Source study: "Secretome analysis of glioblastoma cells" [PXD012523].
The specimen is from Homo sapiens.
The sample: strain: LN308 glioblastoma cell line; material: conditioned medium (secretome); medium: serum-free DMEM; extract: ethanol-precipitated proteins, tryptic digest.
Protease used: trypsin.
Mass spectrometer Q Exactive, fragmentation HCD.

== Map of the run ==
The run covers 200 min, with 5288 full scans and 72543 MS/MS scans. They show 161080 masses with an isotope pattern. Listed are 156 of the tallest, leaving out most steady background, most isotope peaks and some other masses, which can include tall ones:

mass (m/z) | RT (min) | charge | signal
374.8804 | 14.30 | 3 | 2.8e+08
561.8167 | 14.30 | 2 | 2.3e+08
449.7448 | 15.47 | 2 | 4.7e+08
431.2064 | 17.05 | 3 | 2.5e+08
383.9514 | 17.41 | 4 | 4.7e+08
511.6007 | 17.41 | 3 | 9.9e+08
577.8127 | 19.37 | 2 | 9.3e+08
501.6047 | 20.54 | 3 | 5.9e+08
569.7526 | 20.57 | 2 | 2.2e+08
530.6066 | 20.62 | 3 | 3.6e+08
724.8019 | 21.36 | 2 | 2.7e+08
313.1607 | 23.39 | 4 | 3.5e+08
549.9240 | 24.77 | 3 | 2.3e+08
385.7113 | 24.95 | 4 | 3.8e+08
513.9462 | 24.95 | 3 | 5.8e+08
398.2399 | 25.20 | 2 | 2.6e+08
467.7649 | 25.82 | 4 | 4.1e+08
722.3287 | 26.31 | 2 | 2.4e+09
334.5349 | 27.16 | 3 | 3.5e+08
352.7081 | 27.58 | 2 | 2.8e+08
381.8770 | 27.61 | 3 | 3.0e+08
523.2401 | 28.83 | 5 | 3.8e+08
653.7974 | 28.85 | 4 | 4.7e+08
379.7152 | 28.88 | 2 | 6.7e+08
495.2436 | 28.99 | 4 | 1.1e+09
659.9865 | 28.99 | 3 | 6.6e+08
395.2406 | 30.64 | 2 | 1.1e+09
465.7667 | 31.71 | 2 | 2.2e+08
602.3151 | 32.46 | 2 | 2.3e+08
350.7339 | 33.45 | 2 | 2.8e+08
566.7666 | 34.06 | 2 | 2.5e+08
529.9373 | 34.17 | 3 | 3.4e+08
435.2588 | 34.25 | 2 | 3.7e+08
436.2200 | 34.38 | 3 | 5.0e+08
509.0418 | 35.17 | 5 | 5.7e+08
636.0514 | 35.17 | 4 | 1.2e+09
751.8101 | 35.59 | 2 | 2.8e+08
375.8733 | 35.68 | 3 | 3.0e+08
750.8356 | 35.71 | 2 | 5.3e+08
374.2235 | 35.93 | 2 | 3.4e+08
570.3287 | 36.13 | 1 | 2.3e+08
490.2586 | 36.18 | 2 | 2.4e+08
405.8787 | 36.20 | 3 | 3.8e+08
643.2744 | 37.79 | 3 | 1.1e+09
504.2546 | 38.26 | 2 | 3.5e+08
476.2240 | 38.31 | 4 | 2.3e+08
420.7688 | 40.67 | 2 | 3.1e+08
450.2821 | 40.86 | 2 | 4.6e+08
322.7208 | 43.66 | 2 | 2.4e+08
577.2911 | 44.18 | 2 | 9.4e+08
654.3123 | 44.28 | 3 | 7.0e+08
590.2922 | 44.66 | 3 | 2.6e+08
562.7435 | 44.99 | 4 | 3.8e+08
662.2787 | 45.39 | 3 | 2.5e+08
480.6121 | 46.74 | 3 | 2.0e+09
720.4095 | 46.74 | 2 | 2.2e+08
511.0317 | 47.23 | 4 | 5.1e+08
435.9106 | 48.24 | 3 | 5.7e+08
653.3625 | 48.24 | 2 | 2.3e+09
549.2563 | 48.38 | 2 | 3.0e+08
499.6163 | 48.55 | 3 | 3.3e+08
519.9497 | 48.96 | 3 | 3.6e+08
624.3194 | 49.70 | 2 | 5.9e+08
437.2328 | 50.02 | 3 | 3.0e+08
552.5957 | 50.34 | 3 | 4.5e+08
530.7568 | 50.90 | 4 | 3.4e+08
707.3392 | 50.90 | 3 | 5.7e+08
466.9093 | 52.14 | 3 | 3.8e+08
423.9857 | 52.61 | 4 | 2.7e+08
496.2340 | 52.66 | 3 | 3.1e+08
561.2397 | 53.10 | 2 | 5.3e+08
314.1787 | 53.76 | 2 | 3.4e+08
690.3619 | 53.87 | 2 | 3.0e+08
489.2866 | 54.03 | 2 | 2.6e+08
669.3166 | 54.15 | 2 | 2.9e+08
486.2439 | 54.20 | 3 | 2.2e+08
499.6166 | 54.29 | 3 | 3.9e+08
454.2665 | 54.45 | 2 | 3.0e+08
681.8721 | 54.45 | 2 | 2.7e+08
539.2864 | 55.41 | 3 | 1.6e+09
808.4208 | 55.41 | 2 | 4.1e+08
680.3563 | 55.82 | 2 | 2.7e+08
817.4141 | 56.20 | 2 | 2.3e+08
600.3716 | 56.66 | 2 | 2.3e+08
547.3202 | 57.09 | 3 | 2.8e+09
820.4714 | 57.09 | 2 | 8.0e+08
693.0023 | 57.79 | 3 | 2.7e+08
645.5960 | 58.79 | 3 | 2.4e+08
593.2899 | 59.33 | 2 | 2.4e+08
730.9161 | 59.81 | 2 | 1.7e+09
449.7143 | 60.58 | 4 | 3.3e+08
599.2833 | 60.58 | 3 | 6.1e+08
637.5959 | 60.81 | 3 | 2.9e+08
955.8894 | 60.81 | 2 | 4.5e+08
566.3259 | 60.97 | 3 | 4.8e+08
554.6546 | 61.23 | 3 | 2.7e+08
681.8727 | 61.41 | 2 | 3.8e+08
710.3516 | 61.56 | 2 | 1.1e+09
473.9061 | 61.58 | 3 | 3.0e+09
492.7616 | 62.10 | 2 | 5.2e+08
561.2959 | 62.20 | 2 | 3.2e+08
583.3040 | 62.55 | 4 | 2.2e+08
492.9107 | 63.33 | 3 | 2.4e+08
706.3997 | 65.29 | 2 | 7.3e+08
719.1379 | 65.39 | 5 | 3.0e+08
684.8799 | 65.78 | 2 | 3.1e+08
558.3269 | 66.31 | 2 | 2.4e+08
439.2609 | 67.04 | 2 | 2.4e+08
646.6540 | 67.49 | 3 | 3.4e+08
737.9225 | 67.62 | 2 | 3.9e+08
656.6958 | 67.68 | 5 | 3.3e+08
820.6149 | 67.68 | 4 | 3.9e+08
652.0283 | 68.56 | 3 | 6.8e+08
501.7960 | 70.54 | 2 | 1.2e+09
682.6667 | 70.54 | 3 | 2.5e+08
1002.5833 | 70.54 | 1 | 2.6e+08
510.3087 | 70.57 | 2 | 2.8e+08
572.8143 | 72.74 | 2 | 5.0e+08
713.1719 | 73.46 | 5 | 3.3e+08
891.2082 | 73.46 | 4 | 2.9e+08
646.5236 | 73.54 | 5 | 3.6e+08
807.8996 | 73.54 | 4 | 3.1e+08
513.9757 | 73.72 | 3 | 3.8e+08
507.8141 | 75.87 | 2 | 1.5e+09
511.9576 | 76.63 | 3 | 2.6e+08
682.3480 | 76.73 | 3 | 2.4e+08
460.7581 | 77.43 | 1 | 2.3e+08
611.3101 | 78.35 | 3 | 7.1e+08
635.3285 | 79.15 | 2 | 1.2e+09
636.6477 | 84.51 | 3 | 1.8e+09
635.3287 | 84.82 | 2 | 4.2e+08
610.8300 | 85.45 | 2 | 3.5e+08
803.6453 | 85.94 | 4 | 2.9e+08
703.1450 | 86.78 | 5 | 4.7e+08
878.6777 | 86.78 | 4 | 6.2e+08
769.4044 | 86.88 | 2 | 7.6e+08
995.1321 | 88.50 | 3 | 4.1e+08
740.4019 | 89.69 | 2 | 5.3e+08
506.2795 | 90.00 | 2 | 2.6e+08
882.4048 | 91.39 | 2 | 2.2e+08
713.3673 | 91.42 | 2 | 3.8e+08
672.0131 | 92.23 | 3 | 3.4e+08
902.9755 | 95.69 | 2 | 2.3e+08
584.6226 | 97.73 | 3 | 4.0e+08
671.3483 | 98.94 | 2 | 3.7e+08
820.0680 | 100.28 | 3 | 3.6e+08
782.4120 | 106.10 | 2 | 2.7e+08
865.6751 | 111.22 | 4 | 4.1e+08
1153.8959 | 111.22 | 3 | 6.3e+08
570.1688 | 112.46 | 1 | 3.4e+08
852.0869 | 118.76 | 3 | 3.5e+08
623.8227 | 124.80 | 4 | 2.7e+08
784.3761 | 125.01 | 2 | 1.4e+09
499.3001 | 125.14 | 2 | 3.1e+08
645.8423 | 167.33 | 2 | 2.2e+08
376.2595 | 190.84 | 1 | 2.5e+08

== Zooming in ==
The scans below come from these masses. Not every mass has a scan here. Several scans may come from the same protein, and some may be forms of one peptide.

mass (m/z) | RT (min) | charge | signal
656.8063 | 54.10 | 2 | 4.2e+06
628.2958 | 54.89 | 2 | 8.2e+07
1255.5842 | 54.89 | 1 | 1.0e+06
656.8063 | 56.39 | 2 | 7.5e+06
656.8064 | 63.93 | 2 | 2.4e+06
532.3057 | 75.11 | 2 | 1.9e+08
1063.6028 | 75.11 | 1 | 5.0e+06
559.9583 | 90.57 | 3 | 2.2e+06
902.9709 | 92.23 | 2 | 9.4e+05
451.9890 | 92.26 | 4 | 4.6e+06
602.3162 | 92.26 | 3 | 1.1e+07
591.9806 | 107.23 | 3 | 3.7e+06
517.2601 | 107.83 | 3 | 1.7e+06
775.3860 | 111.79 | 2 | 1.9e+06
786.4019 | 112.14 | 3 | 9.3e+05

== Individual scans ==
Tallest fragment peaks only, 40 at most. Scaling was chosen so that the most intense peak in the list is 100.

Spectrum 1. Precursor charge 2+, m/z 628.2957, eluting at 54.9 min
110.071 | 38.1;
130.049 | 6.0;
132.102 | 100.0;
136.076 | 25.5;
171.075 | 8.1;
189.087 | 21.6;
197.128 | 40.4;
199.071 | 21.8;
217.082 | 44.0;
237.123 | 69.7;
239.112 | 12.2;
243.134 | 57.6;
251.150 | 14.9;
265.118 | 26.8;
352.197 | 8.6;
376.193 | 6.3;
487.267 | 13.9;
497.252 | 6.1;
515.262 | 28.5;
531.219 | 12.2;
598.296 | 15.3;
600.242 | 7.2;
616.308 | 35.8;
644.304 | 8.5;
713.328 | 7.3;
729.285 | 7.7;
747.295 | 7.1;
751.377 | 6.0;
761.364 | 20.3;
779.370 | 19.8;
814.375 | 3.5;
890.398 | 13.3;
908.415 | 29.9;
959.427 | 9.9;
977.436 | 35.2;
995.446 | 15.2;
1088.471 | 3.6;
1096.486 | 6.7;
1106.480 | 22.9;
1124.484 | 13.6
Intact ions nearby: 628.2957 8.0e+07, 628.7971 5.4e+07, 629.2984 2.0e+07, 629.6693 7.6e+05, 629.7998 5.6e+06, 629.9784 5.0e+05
Peak assignments:
  132.102 y1
  265.118 b2
  515.262 b4
  616.308 b5
  779.370 b6
  908.415 b7
  995.446 b8
  1124.484 b9
  243.134 y2-H2O
  497.252 b4-H2O
  598.296 b5-H2O
  761.364 b6-H2O
  890.398 b7-H2O
  977.436 b8-H2O
  1106.480 b9-H2O
  237.123 a2
  487.267 a4
  751.377 a6
  189.087 internal ES-CO
  199.071 internal ES-H2O
  217.082 internal ES
  239.112 internal HT
  251.150 internal LH
  352.197 internal LHT
  531.219 internal HTYE
  110.071 imm H
  136.076 imm Y
Proposed peptides:
#1 TYLHTYESEI, probability 99%
Source protein: Autotaxin (ENPP2, Q13822)

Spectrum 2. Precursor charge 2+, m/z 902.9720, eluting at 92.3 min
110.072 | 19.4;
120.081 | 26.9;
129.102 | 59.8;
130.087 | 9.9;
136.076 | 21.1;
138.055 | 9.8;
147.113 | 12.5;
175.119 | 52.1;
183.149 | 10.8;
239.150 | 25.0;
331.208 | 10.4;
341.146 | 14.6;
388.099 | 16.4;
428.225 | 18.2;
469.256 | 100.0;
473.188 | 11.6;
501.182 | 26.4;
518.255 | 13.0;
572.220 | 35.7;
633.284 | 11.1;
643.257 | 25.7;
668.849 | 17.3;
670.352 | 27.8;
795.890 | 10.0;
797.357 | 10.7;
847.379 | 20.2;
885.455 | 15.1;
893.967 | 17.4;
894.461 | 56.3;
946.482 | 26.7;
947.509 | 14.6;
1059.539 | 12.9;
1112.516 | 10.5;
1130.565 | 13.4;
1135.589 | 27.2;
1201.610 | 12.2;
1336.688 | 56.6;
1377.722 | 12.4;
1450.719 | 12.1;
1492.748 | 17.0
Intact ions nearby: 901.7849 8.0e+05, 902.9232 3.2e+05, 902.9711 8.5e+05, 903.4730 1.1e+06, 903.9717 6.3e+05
Peak assignments:
  175.119 y1
  469.256 y3
  885.455 y7
  1135.589 y9
  1377.722 y11
  1492.748 y12
  428.225 b3
  670.352 b5
  1336.688 b11
  668.849 b11++
  129.102 a1
  893.967 prec-H2O++
  894.461 prec-NH3++
  110.072 imm H
  120.081 imm F
Proposed peptides:
#1 (cam)-VRDIEHLTSLDFFR, probability 35%
Source protein: Autotaxin (ENPP2, Q13822), if the peptide is right

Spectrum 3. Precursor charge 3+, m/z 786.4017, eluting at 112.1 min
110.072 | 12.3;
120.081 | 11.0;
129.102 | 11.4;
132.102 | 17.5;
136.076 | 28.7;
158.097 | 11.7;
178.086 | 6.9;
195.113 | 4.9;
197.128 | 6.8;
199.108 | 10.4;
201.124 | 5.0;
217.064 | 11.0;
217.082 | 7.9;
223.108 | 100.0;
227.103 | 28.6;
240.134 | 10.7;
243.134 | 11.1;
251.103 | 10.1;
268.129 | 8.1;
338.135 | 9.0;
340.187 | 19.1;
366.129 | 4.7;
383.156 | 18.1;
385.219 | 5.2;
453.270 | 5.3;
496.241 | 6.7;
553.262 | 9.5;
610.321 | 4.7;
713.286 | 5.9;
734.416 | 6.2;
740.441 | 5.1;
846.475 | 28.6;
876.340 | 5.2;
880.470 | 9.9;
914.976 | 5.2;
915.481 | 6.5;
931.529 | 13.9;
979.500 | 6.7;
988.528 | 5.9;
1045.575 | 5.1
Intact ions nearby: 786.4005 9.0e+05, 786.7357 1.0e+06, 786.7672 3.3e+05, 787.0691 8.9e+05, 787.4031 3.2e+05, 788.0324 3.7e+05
Peak assignments:
  132.102 y1
  251.103 b2
  1045.575 b9
  243.134 y2-H2O
  223.108 a2
  340.187 internal PEI
  453.270 internal PEIL
  110.072 imm H
  136.076 imm Y
Proposed peptides:
#1 SYPEILTLKTYLH(cam)TYESEI, probability 20%
#2 (cam)-SYPEILTLKTYLHTYESEI, probability 5%
#3 SYPEILTLK(cam)TYLHTYESEI, probability 5%
Source protein: Autotaxin (ENPP2, Q13822), if the peptide is right

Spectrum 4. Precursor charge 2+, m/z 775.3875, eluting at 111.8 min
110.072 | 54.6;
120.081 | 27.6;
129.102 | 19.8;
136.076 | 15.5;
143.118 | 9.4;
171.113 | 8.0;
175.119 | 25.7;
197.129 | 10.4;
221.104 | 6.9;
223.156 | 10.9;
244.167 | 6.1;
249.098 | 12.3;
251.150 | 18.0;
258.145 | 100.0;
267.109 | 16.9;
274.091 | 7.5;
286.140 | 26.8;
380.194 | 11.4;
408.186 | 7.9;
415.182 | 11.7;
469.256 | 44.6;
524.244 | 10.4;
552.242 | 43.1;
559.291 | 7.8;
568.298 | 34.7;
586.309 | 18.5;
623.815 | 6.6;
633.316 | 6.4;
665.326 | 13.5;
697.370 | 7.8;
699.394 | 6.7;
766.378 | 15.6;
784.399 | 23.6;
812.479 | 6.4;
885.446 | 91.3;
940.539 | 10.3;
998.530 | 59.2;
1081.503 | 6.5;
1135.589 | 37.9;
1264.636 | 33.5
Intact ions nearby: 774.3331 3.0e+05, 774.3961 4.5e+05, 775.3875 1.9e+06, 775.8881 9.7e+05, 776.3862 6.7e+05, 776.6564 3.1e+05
Peak assignments:
  175.119 y1
  469.256 y3
  697.370 y5
  784.399 y6
  885.446 y7
  998.530 y8
  1135.589 y9
  568.298 y9++
  1264.636 y10
  286.140 b2
  415.182 b3
  552.242 b4
  665.326 b5
  766.378 b6
  559.291 y9-H2O++
  623.815 y10-H2O++
  258.145 a2
  524.244 a4
  223.156 internal HL-CO
  249.098 internal EH-H2O
  251.150 internal HL
  267.109 internal EH
  380.194 internal IEH
  110.072 imm H
  120.081 imm F
Proposed peptides:
#1 (cam)-DIEHLTSLDFFR, probability 70%
Source protein: Autotaxin (ENPP2, Q13822), if the peptide is right

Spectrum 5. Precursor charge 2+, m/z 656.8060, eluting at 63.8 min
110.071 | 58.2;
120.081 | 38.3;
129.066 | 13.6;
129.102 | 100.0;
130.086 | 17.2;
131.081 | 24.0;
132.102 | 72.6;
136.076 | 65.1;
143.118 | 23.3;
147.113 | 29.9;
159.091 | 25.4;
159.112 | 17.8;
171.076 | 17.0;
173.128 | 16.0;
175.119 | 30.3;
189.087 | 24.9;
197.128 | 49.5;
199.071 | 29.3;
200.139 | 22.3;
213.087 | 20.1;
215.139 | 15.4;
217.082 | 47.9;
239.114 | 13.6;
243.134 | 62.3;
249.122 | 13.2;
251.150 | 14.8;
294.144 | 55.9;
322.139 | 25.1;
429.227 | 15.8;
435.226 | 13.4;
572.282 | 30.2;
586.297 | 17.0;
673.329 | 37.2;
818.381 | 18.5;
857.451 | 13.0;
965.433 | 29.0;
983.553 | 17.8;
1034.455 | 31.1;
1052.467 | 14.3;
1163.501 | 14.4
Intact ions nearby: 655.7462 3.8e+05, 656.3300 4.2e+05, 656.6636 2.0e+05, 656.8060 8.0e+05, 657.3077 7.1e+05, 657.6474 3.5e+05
Against scan 1, this peptide measures about 57.02 Da heavier. The peaks in common include scan 1's y1. Moved by the same mass: scan 1's b2 to 322.139, b4 to 572.282, b5 to 673.329, b7 to 965.433, b8 to 1052.467.
Peak assignments:
  132.102 y1
  322.139 b2
  435.226 b3
  572.282 b4
  673.329 b5
  965.433 b7
  1052.467 b8
  243.134 y2-H2O
  818.381 b6-H2O
  1034.455 b8-H2O
  1163.501 b9-H2O
  131.081 a1
  294.144 a2
  189.087 internal ES-CO
  199.071 internal ES-H2O
  217.082 internal ES
  239.114 internal HT
  251.150 internal LH
  110.071 imm H
  136.076 imm Y
Proposed peptides:
#1 (cam)-TYLHTYESEI, probability 65%
Source protein: Autotaxin (ENPP2, Q13822), if the peptide is right

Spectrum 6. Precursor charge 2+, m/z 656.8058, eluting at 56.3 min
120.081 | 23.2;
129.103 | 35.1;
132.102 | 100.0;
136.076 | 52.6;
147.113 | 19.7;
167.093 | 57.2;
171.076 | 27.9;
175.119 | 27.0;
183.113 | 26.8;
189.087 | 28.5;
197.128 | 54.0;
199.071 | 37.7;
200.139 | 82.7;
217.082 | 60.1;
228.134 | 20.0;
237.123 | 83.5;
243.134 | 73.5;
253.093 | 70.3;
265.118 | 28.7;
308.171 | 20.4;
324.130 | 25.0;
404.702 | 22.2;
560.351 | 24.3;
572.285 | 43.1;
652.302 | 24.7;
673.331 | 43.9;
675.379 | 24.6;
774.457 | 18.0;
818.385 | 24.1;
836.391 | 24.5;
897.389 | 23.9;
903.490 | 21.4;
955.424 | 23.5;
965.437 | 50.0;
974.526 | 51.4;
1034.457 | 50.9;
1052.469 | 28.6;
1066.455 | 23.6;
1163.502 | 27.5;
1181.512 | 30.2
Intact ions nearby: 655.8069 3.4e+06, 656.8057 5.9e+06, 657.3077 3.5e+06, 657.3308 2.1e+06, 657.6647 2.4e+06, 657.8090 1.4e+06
Compared with scan 1, this peptide measures about 57.02 Da heavier. Recurring here: that scan's b2 and y1. Shifted by that mass: that scan's b4 to 572.285, b5 to 673.331, b6 to 836.391, b7 to 965.437, b8 to 1052.469.
Peak assignments:
  132.102 y1
  265.118 b2
  572.285 b4
  673.331 b5
  836.391 b6
  965.437 b7
  1052.469 b8
  1181.512 b9
  243.134 y2-H2O
  818.385 b6-H2O
  1034.457 b8-H2O
  1163.502 b9-H2O
  237.123 a2
  189.087 internal ES-CO
  199.071 internal ES-H2O
  217.082 internal ES
  308.171 internal LH(cam)
  136.076 imm Y
Proposed peptides:
#1 TYLH(cam)TYESEI, probability 70%
Source protein: Autotaxin (ENPP2, Q13822), if the peptide is right

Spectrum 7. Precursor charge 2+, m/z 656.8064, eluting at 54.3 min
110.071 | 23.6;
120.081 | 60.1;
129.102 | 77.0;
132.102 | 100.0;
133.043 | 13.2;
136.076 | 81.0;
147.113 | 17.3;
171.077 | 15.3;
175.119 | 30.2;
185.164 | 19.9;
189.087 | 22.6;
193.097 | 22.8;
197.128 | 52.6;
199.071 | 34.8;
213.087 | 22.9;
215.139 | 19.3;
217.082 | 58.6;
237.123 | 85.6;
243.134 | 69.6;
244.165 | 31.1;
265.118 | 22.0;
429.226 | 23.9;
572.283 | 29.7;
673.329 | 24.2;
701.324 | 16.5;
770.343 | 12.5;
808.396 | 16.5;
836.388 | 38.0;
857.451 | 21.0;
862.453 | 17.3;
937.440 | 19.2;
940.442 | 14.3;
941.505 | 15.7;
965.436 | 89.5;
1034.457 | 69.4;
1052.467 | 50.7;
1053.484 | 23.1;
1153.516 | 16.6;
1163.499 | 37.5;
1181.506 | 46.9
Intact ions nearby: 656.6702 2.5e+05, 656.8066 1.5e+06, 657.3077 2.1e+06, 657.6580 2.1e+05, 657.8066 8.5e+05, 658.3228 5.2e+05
Relative to scan 1, this peptide measures about 57.02 Da heavier. Recurring here: scan 1's b2 and y1. Shifted by that mass: that scan's b4 to 572.283, b5 to 673.329, b6 to 836.388, b7 to 965.436, b8 to 1052.467.
Peak assignments:
  132.102 y1
  265.118 b2
  572.283 b4
  673.329 b5
  836.388 b6
  965.436 b7
  1052.467 b8
  1181.506 b9
  243.134 y2-H2O
  1034.457 b8-H2O
  1163.499 b9-H2O
  237.123 a2
  808.396 a6
  937.440 a7
  1153.516 a9
  189.087 internal ES-CO
  199.071 internal ES-H2O
  217.082 internal ES
  110.071 imm H
  136.076 imm Y
Proposed peptides:
#1 TYLH(cam)TYESEI, probability 75%
Source protein: Autotaxin (ENPP2, Q13822), if the peptide is right

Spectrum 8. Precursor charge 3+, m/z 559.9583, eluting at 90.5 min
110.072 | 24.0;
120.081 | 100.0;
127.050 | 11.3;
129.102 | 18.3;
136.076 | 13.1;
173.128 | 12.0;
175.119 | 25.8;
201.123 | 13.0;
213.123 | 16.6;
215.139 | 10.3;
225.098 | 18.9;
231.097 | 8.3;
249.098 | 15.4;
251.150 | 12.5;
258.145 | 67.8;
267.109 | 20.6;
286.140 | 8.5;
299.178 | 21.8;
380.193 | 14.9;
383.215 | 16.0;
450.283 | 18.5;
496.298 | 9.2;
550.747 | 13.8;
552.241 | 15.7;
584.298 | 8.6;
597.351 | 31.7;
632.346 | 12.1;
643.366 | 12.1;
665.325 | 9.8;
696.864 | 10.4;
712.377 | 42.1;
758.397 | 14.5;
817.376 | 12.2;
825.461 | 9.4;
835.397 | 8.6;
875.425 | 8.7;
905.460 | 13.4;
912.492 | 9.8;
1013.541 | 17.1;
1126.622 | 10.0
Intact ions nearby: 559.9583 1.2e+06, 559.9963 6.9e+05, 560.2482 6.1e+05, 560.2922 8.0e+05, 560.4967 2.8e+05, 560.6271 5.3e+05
Peak assignments:
  450.283 y3
  597.351 y4
  299.178 y4++
  712.377 y5
  825.461 y6
  912.492 y7
  1013.541 y8
  1126.622 y9
  632.346 y10++
  696.864 y11++
  286.140 b2
  552.241 b4
  665.325 b5
  129.102 y1-H2O
  835.397 b7-H2O
  258.145 a2
  173.128 internal SL-CO
  201.123 internal SL
  215.139 internal LT
  249.098 internal EH-H2O
  251.150 internal HL
  267.109 internal EH
  380.193 internal IEH
  110.072 imm H
  120.081 imm F
Proposed peptides:
#1 (cam)-DIEHLTSLDFFRK, probability 70%
Source protein: Autotaxin (ENPP2, Q13822), if the peptide is right

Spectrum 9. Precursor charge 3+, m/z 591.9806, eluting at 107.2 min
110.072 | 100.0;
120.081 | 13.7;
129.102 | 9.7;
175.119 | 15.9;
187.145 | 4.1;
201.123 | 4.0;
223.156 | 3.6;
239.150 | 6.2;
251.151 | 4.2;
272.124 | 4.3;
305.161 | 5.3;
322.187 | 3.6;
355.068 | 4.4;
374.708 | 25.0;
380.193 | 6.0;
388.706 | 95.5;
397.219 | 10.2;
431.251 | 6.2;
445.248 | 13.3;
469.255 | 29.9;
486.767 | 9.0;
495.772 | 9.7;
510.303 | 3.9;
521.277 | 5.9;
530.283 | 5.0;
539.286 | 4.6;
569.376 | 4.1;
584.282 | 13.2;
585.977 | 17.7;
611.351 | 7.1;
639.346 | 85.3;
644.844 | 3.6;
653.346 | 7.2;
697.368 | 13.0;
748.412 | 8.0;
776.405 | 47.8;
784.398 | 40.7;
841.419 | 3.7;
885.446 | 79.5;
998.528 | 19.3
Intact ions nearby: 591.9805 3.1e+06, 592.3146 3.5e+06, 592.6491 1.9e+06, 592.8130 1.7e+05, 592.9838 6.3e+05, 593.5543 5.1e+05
Peak assignments:
  175.119 y1
  322.187 y2
  469.255 y3
  584.282 y4
  697.368 y5
  784.398 y6
  885.446 y7
  998.528 y8
  397.219 b3
  510.303 b4
  639.346 b5
  776.405 b6
  388.706 b6++
  445.248 b7++
  495.772 b8++
  539.286 b9++
  653.346 b11++
  305.161 y2-NH3
  380.193 b3-NH3
  486.767 b8-H2O++
  530.283 b9-H2O++
  611.351 a5
  748.412 a6
  585.977 prec-H2O+++
  201.123 internal SL
  223.156 internal HL-CO
  251.151 internal HL
  110.072 imm H
  120.081 imm F
Proposed peptides:
#1 (+26)-VRDIEHLTSLDFFR, probability 80%
Source protein: Autotaxin (ENPP2, Q13822), if the peptide is right

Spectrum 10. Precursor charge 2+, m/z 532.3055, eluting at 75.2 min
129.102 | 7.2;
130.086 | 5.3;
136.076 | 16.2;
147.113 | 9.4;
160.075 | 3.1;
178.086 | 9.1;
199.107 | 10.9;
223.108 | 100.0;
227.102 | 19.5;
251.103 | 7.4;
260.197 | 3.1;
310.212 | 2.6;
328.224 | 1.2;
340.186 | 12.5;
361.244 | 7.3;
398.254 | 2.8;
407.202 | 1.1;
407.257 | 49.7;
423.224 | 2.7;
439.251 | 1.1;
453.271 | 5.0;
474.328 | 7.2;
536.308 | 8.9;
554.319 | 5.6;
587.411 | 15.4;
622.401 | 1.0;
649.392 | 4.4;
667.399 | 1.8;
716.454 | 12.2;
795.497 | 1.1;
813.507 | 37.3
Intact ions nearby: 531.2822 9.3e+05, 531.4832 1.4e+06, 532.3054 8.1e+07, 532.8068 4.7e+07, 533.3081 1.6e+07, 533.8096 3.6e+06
Peak assignments:
  147.113 y1
  260.197 y2
  361.244 y3
  474.328 y4
  587.411 y5
  716.454 y6
  813.507 y7
  407.257 y7++
  251.103 b2
  129.102 y1-H2O
  130.086 y1-NH3
  795.497 y7-H2O
  398.254 y7-H2O++
  223.108 a2
  199.107 internal PE-CO
  227.102 internal PE
  310.212 internal ILT-H2O
  328.224 internal ILT
  340.186 internal PEI
  453.271 internal PEIL
  554.319 internal PEILT
  667.399 internal PEILTL
  136.076 imm Y
Proposed peptides:
#1 SYPEILTLK, probability 99%
Source protein: Autotaxin (ENPP2, Q13822)

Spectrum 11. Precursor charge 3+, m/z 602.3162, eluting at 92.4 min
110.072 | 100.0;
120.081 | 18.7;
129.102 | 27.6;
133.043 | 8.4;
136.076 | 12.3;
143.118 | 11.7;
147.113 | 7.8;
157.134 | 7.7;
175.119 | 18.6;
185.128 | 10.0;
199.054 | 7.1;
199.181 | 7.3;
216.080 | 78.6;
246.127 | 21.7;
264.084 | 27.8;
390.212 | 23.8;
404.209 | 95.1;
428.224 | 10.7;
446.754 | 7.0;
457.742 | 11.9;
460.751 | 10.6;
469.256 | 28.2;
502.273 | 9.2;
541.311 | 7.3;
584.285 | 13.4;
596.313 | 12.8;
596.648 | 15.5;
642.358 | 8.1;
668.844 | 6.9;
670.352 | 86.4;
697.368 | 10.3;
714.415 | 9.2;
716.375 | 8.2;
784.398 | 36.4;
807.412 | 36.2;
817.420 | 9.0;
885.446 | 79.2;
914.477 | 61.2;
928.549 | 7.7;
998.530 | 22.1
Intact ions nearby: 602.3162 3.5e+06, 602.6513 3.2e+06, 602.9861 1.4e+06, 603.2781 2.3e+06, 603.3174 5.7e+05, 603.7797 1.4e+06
Peak assignments:
  175.119 y1
  469.256 y3
  584.285 y4
  697.368 y5
  784.398 y6
  885.446 y7
  998.530 y8
  428.224 b3
  541.311 b4
  670.352 b5
  807.412 b6
  404.209 b6++
  460.751 b7++
  668.844 b11++
  502.273 b8-H2O++
  129.102 a1
  642.358 a5
  596.313 prec-H2O+++
  110.072 imm H
  120.081 imm F
  596.648 prec-H2O+++ isotope
Proposed peptides:
#1 (cam)-VRDIEHLTSLDFFR, probability 70%
Source protein: Autotaxin (ENPP2, Q13822), if the peptide is right

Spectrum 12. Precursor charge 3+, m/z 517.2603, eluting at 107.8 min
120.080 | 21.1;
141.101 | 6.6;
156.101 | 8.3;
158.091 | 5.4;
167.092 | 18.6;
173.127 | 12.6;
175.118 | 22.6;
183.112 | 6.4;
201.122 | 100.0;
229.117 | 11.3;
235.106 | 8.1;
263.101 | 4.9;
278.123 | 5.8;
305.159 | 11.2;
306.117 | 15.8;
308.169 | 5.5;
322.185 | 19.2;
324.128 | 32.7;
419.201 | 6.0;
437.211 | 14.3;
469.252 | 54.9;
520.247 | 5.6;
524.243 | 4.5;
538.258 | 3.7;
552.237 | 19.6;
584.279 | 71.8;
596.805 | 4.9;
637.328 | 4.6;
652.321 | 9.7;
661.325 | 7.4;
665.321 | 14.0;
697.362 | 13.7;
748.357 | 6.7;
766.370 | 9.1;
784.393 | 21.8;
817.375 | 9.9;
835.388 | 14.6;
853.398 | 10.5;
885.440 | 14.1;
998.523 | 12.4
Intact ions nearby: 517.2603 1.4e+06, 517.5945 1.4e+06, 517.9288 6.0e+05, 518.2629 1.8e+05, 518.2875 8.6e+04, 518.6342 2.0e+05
Peak assignments:
  175.118 y1
  322.185 y2
  469.252 y3
  584.279 y4
  697.362 y5
  784.393 y6
  885.440 y7
  998.523 y8
  596.805 y9++
  661.325 y10++
  229.117 b2
  552.237 b4
  665.321 b5
  766.370 b6
  853.398 b7
  158.091 y1-NH3
  305.159 y2-NH3
  652.321 y10-H2O++
  748.357 b6-H2O
  835.388 b7-H2O
  201.122 a2
  524.243 a4
  637.328 a5
  235.106 internal DF-CO
  263.101 internal DF
  306.117 internal EH(cam)-H2O
  308.169 internal H(cam)L
  324.128 internal EH(cam)
  419.201 internal IEH(cam)-H2O
  437.211 internal IEH(cam)
  538.258 internal EH(cam)LT
  120.080 imm F
Proposed peptides:
#1 DIEH(cam)LTSLDFFR, probability 75%
Source protein: Autotaxin (ENPP2, Q13822), if the peptide is right

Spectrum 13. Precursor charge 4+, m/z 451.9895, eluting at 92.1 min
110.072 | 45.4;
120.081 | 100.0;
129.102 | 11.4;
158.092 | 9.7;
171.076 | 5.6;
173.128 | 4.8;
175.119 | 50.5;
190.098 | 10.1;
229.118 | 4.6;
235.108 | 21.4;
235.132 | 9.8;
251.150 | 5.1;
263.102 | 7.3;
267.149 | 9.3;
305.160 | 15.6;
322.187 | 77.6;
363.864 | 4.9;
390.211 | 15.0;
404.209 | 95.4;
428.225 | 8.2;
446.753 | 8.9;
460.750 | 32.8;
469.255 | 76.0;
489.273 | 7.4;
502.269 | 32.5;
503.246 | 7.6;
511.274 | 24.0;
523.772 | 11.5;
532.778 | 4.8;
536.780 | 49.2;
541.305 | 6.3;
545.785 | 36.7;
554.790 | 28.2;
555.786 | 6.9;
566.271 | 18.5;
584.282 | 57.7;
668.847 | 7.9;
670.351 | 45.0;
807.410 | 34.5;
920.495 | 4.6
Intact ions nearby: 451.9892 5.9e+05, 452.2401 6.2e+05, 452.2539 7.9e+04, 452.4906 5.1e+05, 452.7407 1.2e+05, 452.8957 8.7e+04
Peak assignments:
  175.119 y1
  322.187 y2
  469.255 y3
  235.132 y3++
  584.282 y4
  428.225 b3
  541.305 b4
  670.351 b5
  807.410 b6
  404.209 b6++
  920.495 b7
  460.750 b7++
  511.274 b8++
  554.790 b9++
  668.847 b11++
  158.092 y1-NH3
  305.160 y2-NH3
  566.271 y4-H2O
  502.269 b8-H2O++
  545.785 b9-H2O++
  129.102 a1
  229.118 internal DI
  235.108 internal DF-CO
  251.150 internal HL
  263.102 internal DF
  110.072 imm H
  120.081 imm F
Proposed peptides:
#1 (cam)-VRDIEHLTSLDFFR, probability 70%
Source protein: Autotaxin (ENPP2, Q13822), if the peptide is right

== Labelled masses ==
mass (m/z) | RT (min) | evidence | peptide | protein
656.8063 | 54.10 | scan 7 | TYLH(cam)TYESEI (uncertain) | ENPP2, if the peptide is right
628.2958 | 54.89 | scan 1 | TYLHTYESEI | ENPP2
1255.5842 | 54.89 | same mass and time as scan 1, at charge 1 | TYLHTYESEI | ENPP2
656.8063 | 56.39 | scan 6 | TYLH(cam)TYESEI (uncertain) | ENPP2, if the peptide is right
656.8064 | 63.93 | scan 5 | (cam)-TYLHTYESEI (uncertain) | ENPP2, if the peptide is right
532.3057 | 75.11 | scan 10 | SYPEILTLK | ENPP2
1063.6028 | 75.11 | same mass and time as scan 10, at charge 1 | SYPEILTLK | ENPP2
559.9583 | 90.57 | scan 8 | (cam)-DIEHLTSLDFFRK (uncertain) | ENPP2, if the peptide is right
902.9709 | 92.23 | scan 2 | (cam)-VRDIEHLTSLDFFR (only a guess) | ENPP2, if the peptide is right
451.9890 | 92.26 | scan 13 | (cam)-VRDIEHLTSLDFFR (uncertain) | ENPP2, if the peptide is right
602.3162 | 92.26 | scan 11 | (cam)-VRDIEHLTSLDFFR (uncertain) | ENPP2, if the peptide is right
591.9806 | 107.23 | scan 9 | (+26)-VRDIEHLTSLDFFR (uncertain) | ENPP2, if the peptide is right
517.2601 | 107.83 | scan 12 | DIEH(cam)LTSLDFFR (uncertain) | ENPP2, if the peptide is right
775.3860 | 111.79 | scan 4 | (cam)-DIEHLTSLDFFR (uncertain) | ENPP2, if the peptide is right
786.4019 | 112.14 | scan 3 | SYPEILTLKTYLH(cam)TYESEI (only a guess) | ENPP2, if the peptide is right

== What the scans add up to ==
- Scans 1 and 10: 2 peptides of Autotaxin (ENPP2, Q13822). These scans cover residues 845-863 of its 863 residues. Scans 2, 3, 4, 5, 6, 7, 8, 9, 11, 12 and 13 may belong here too.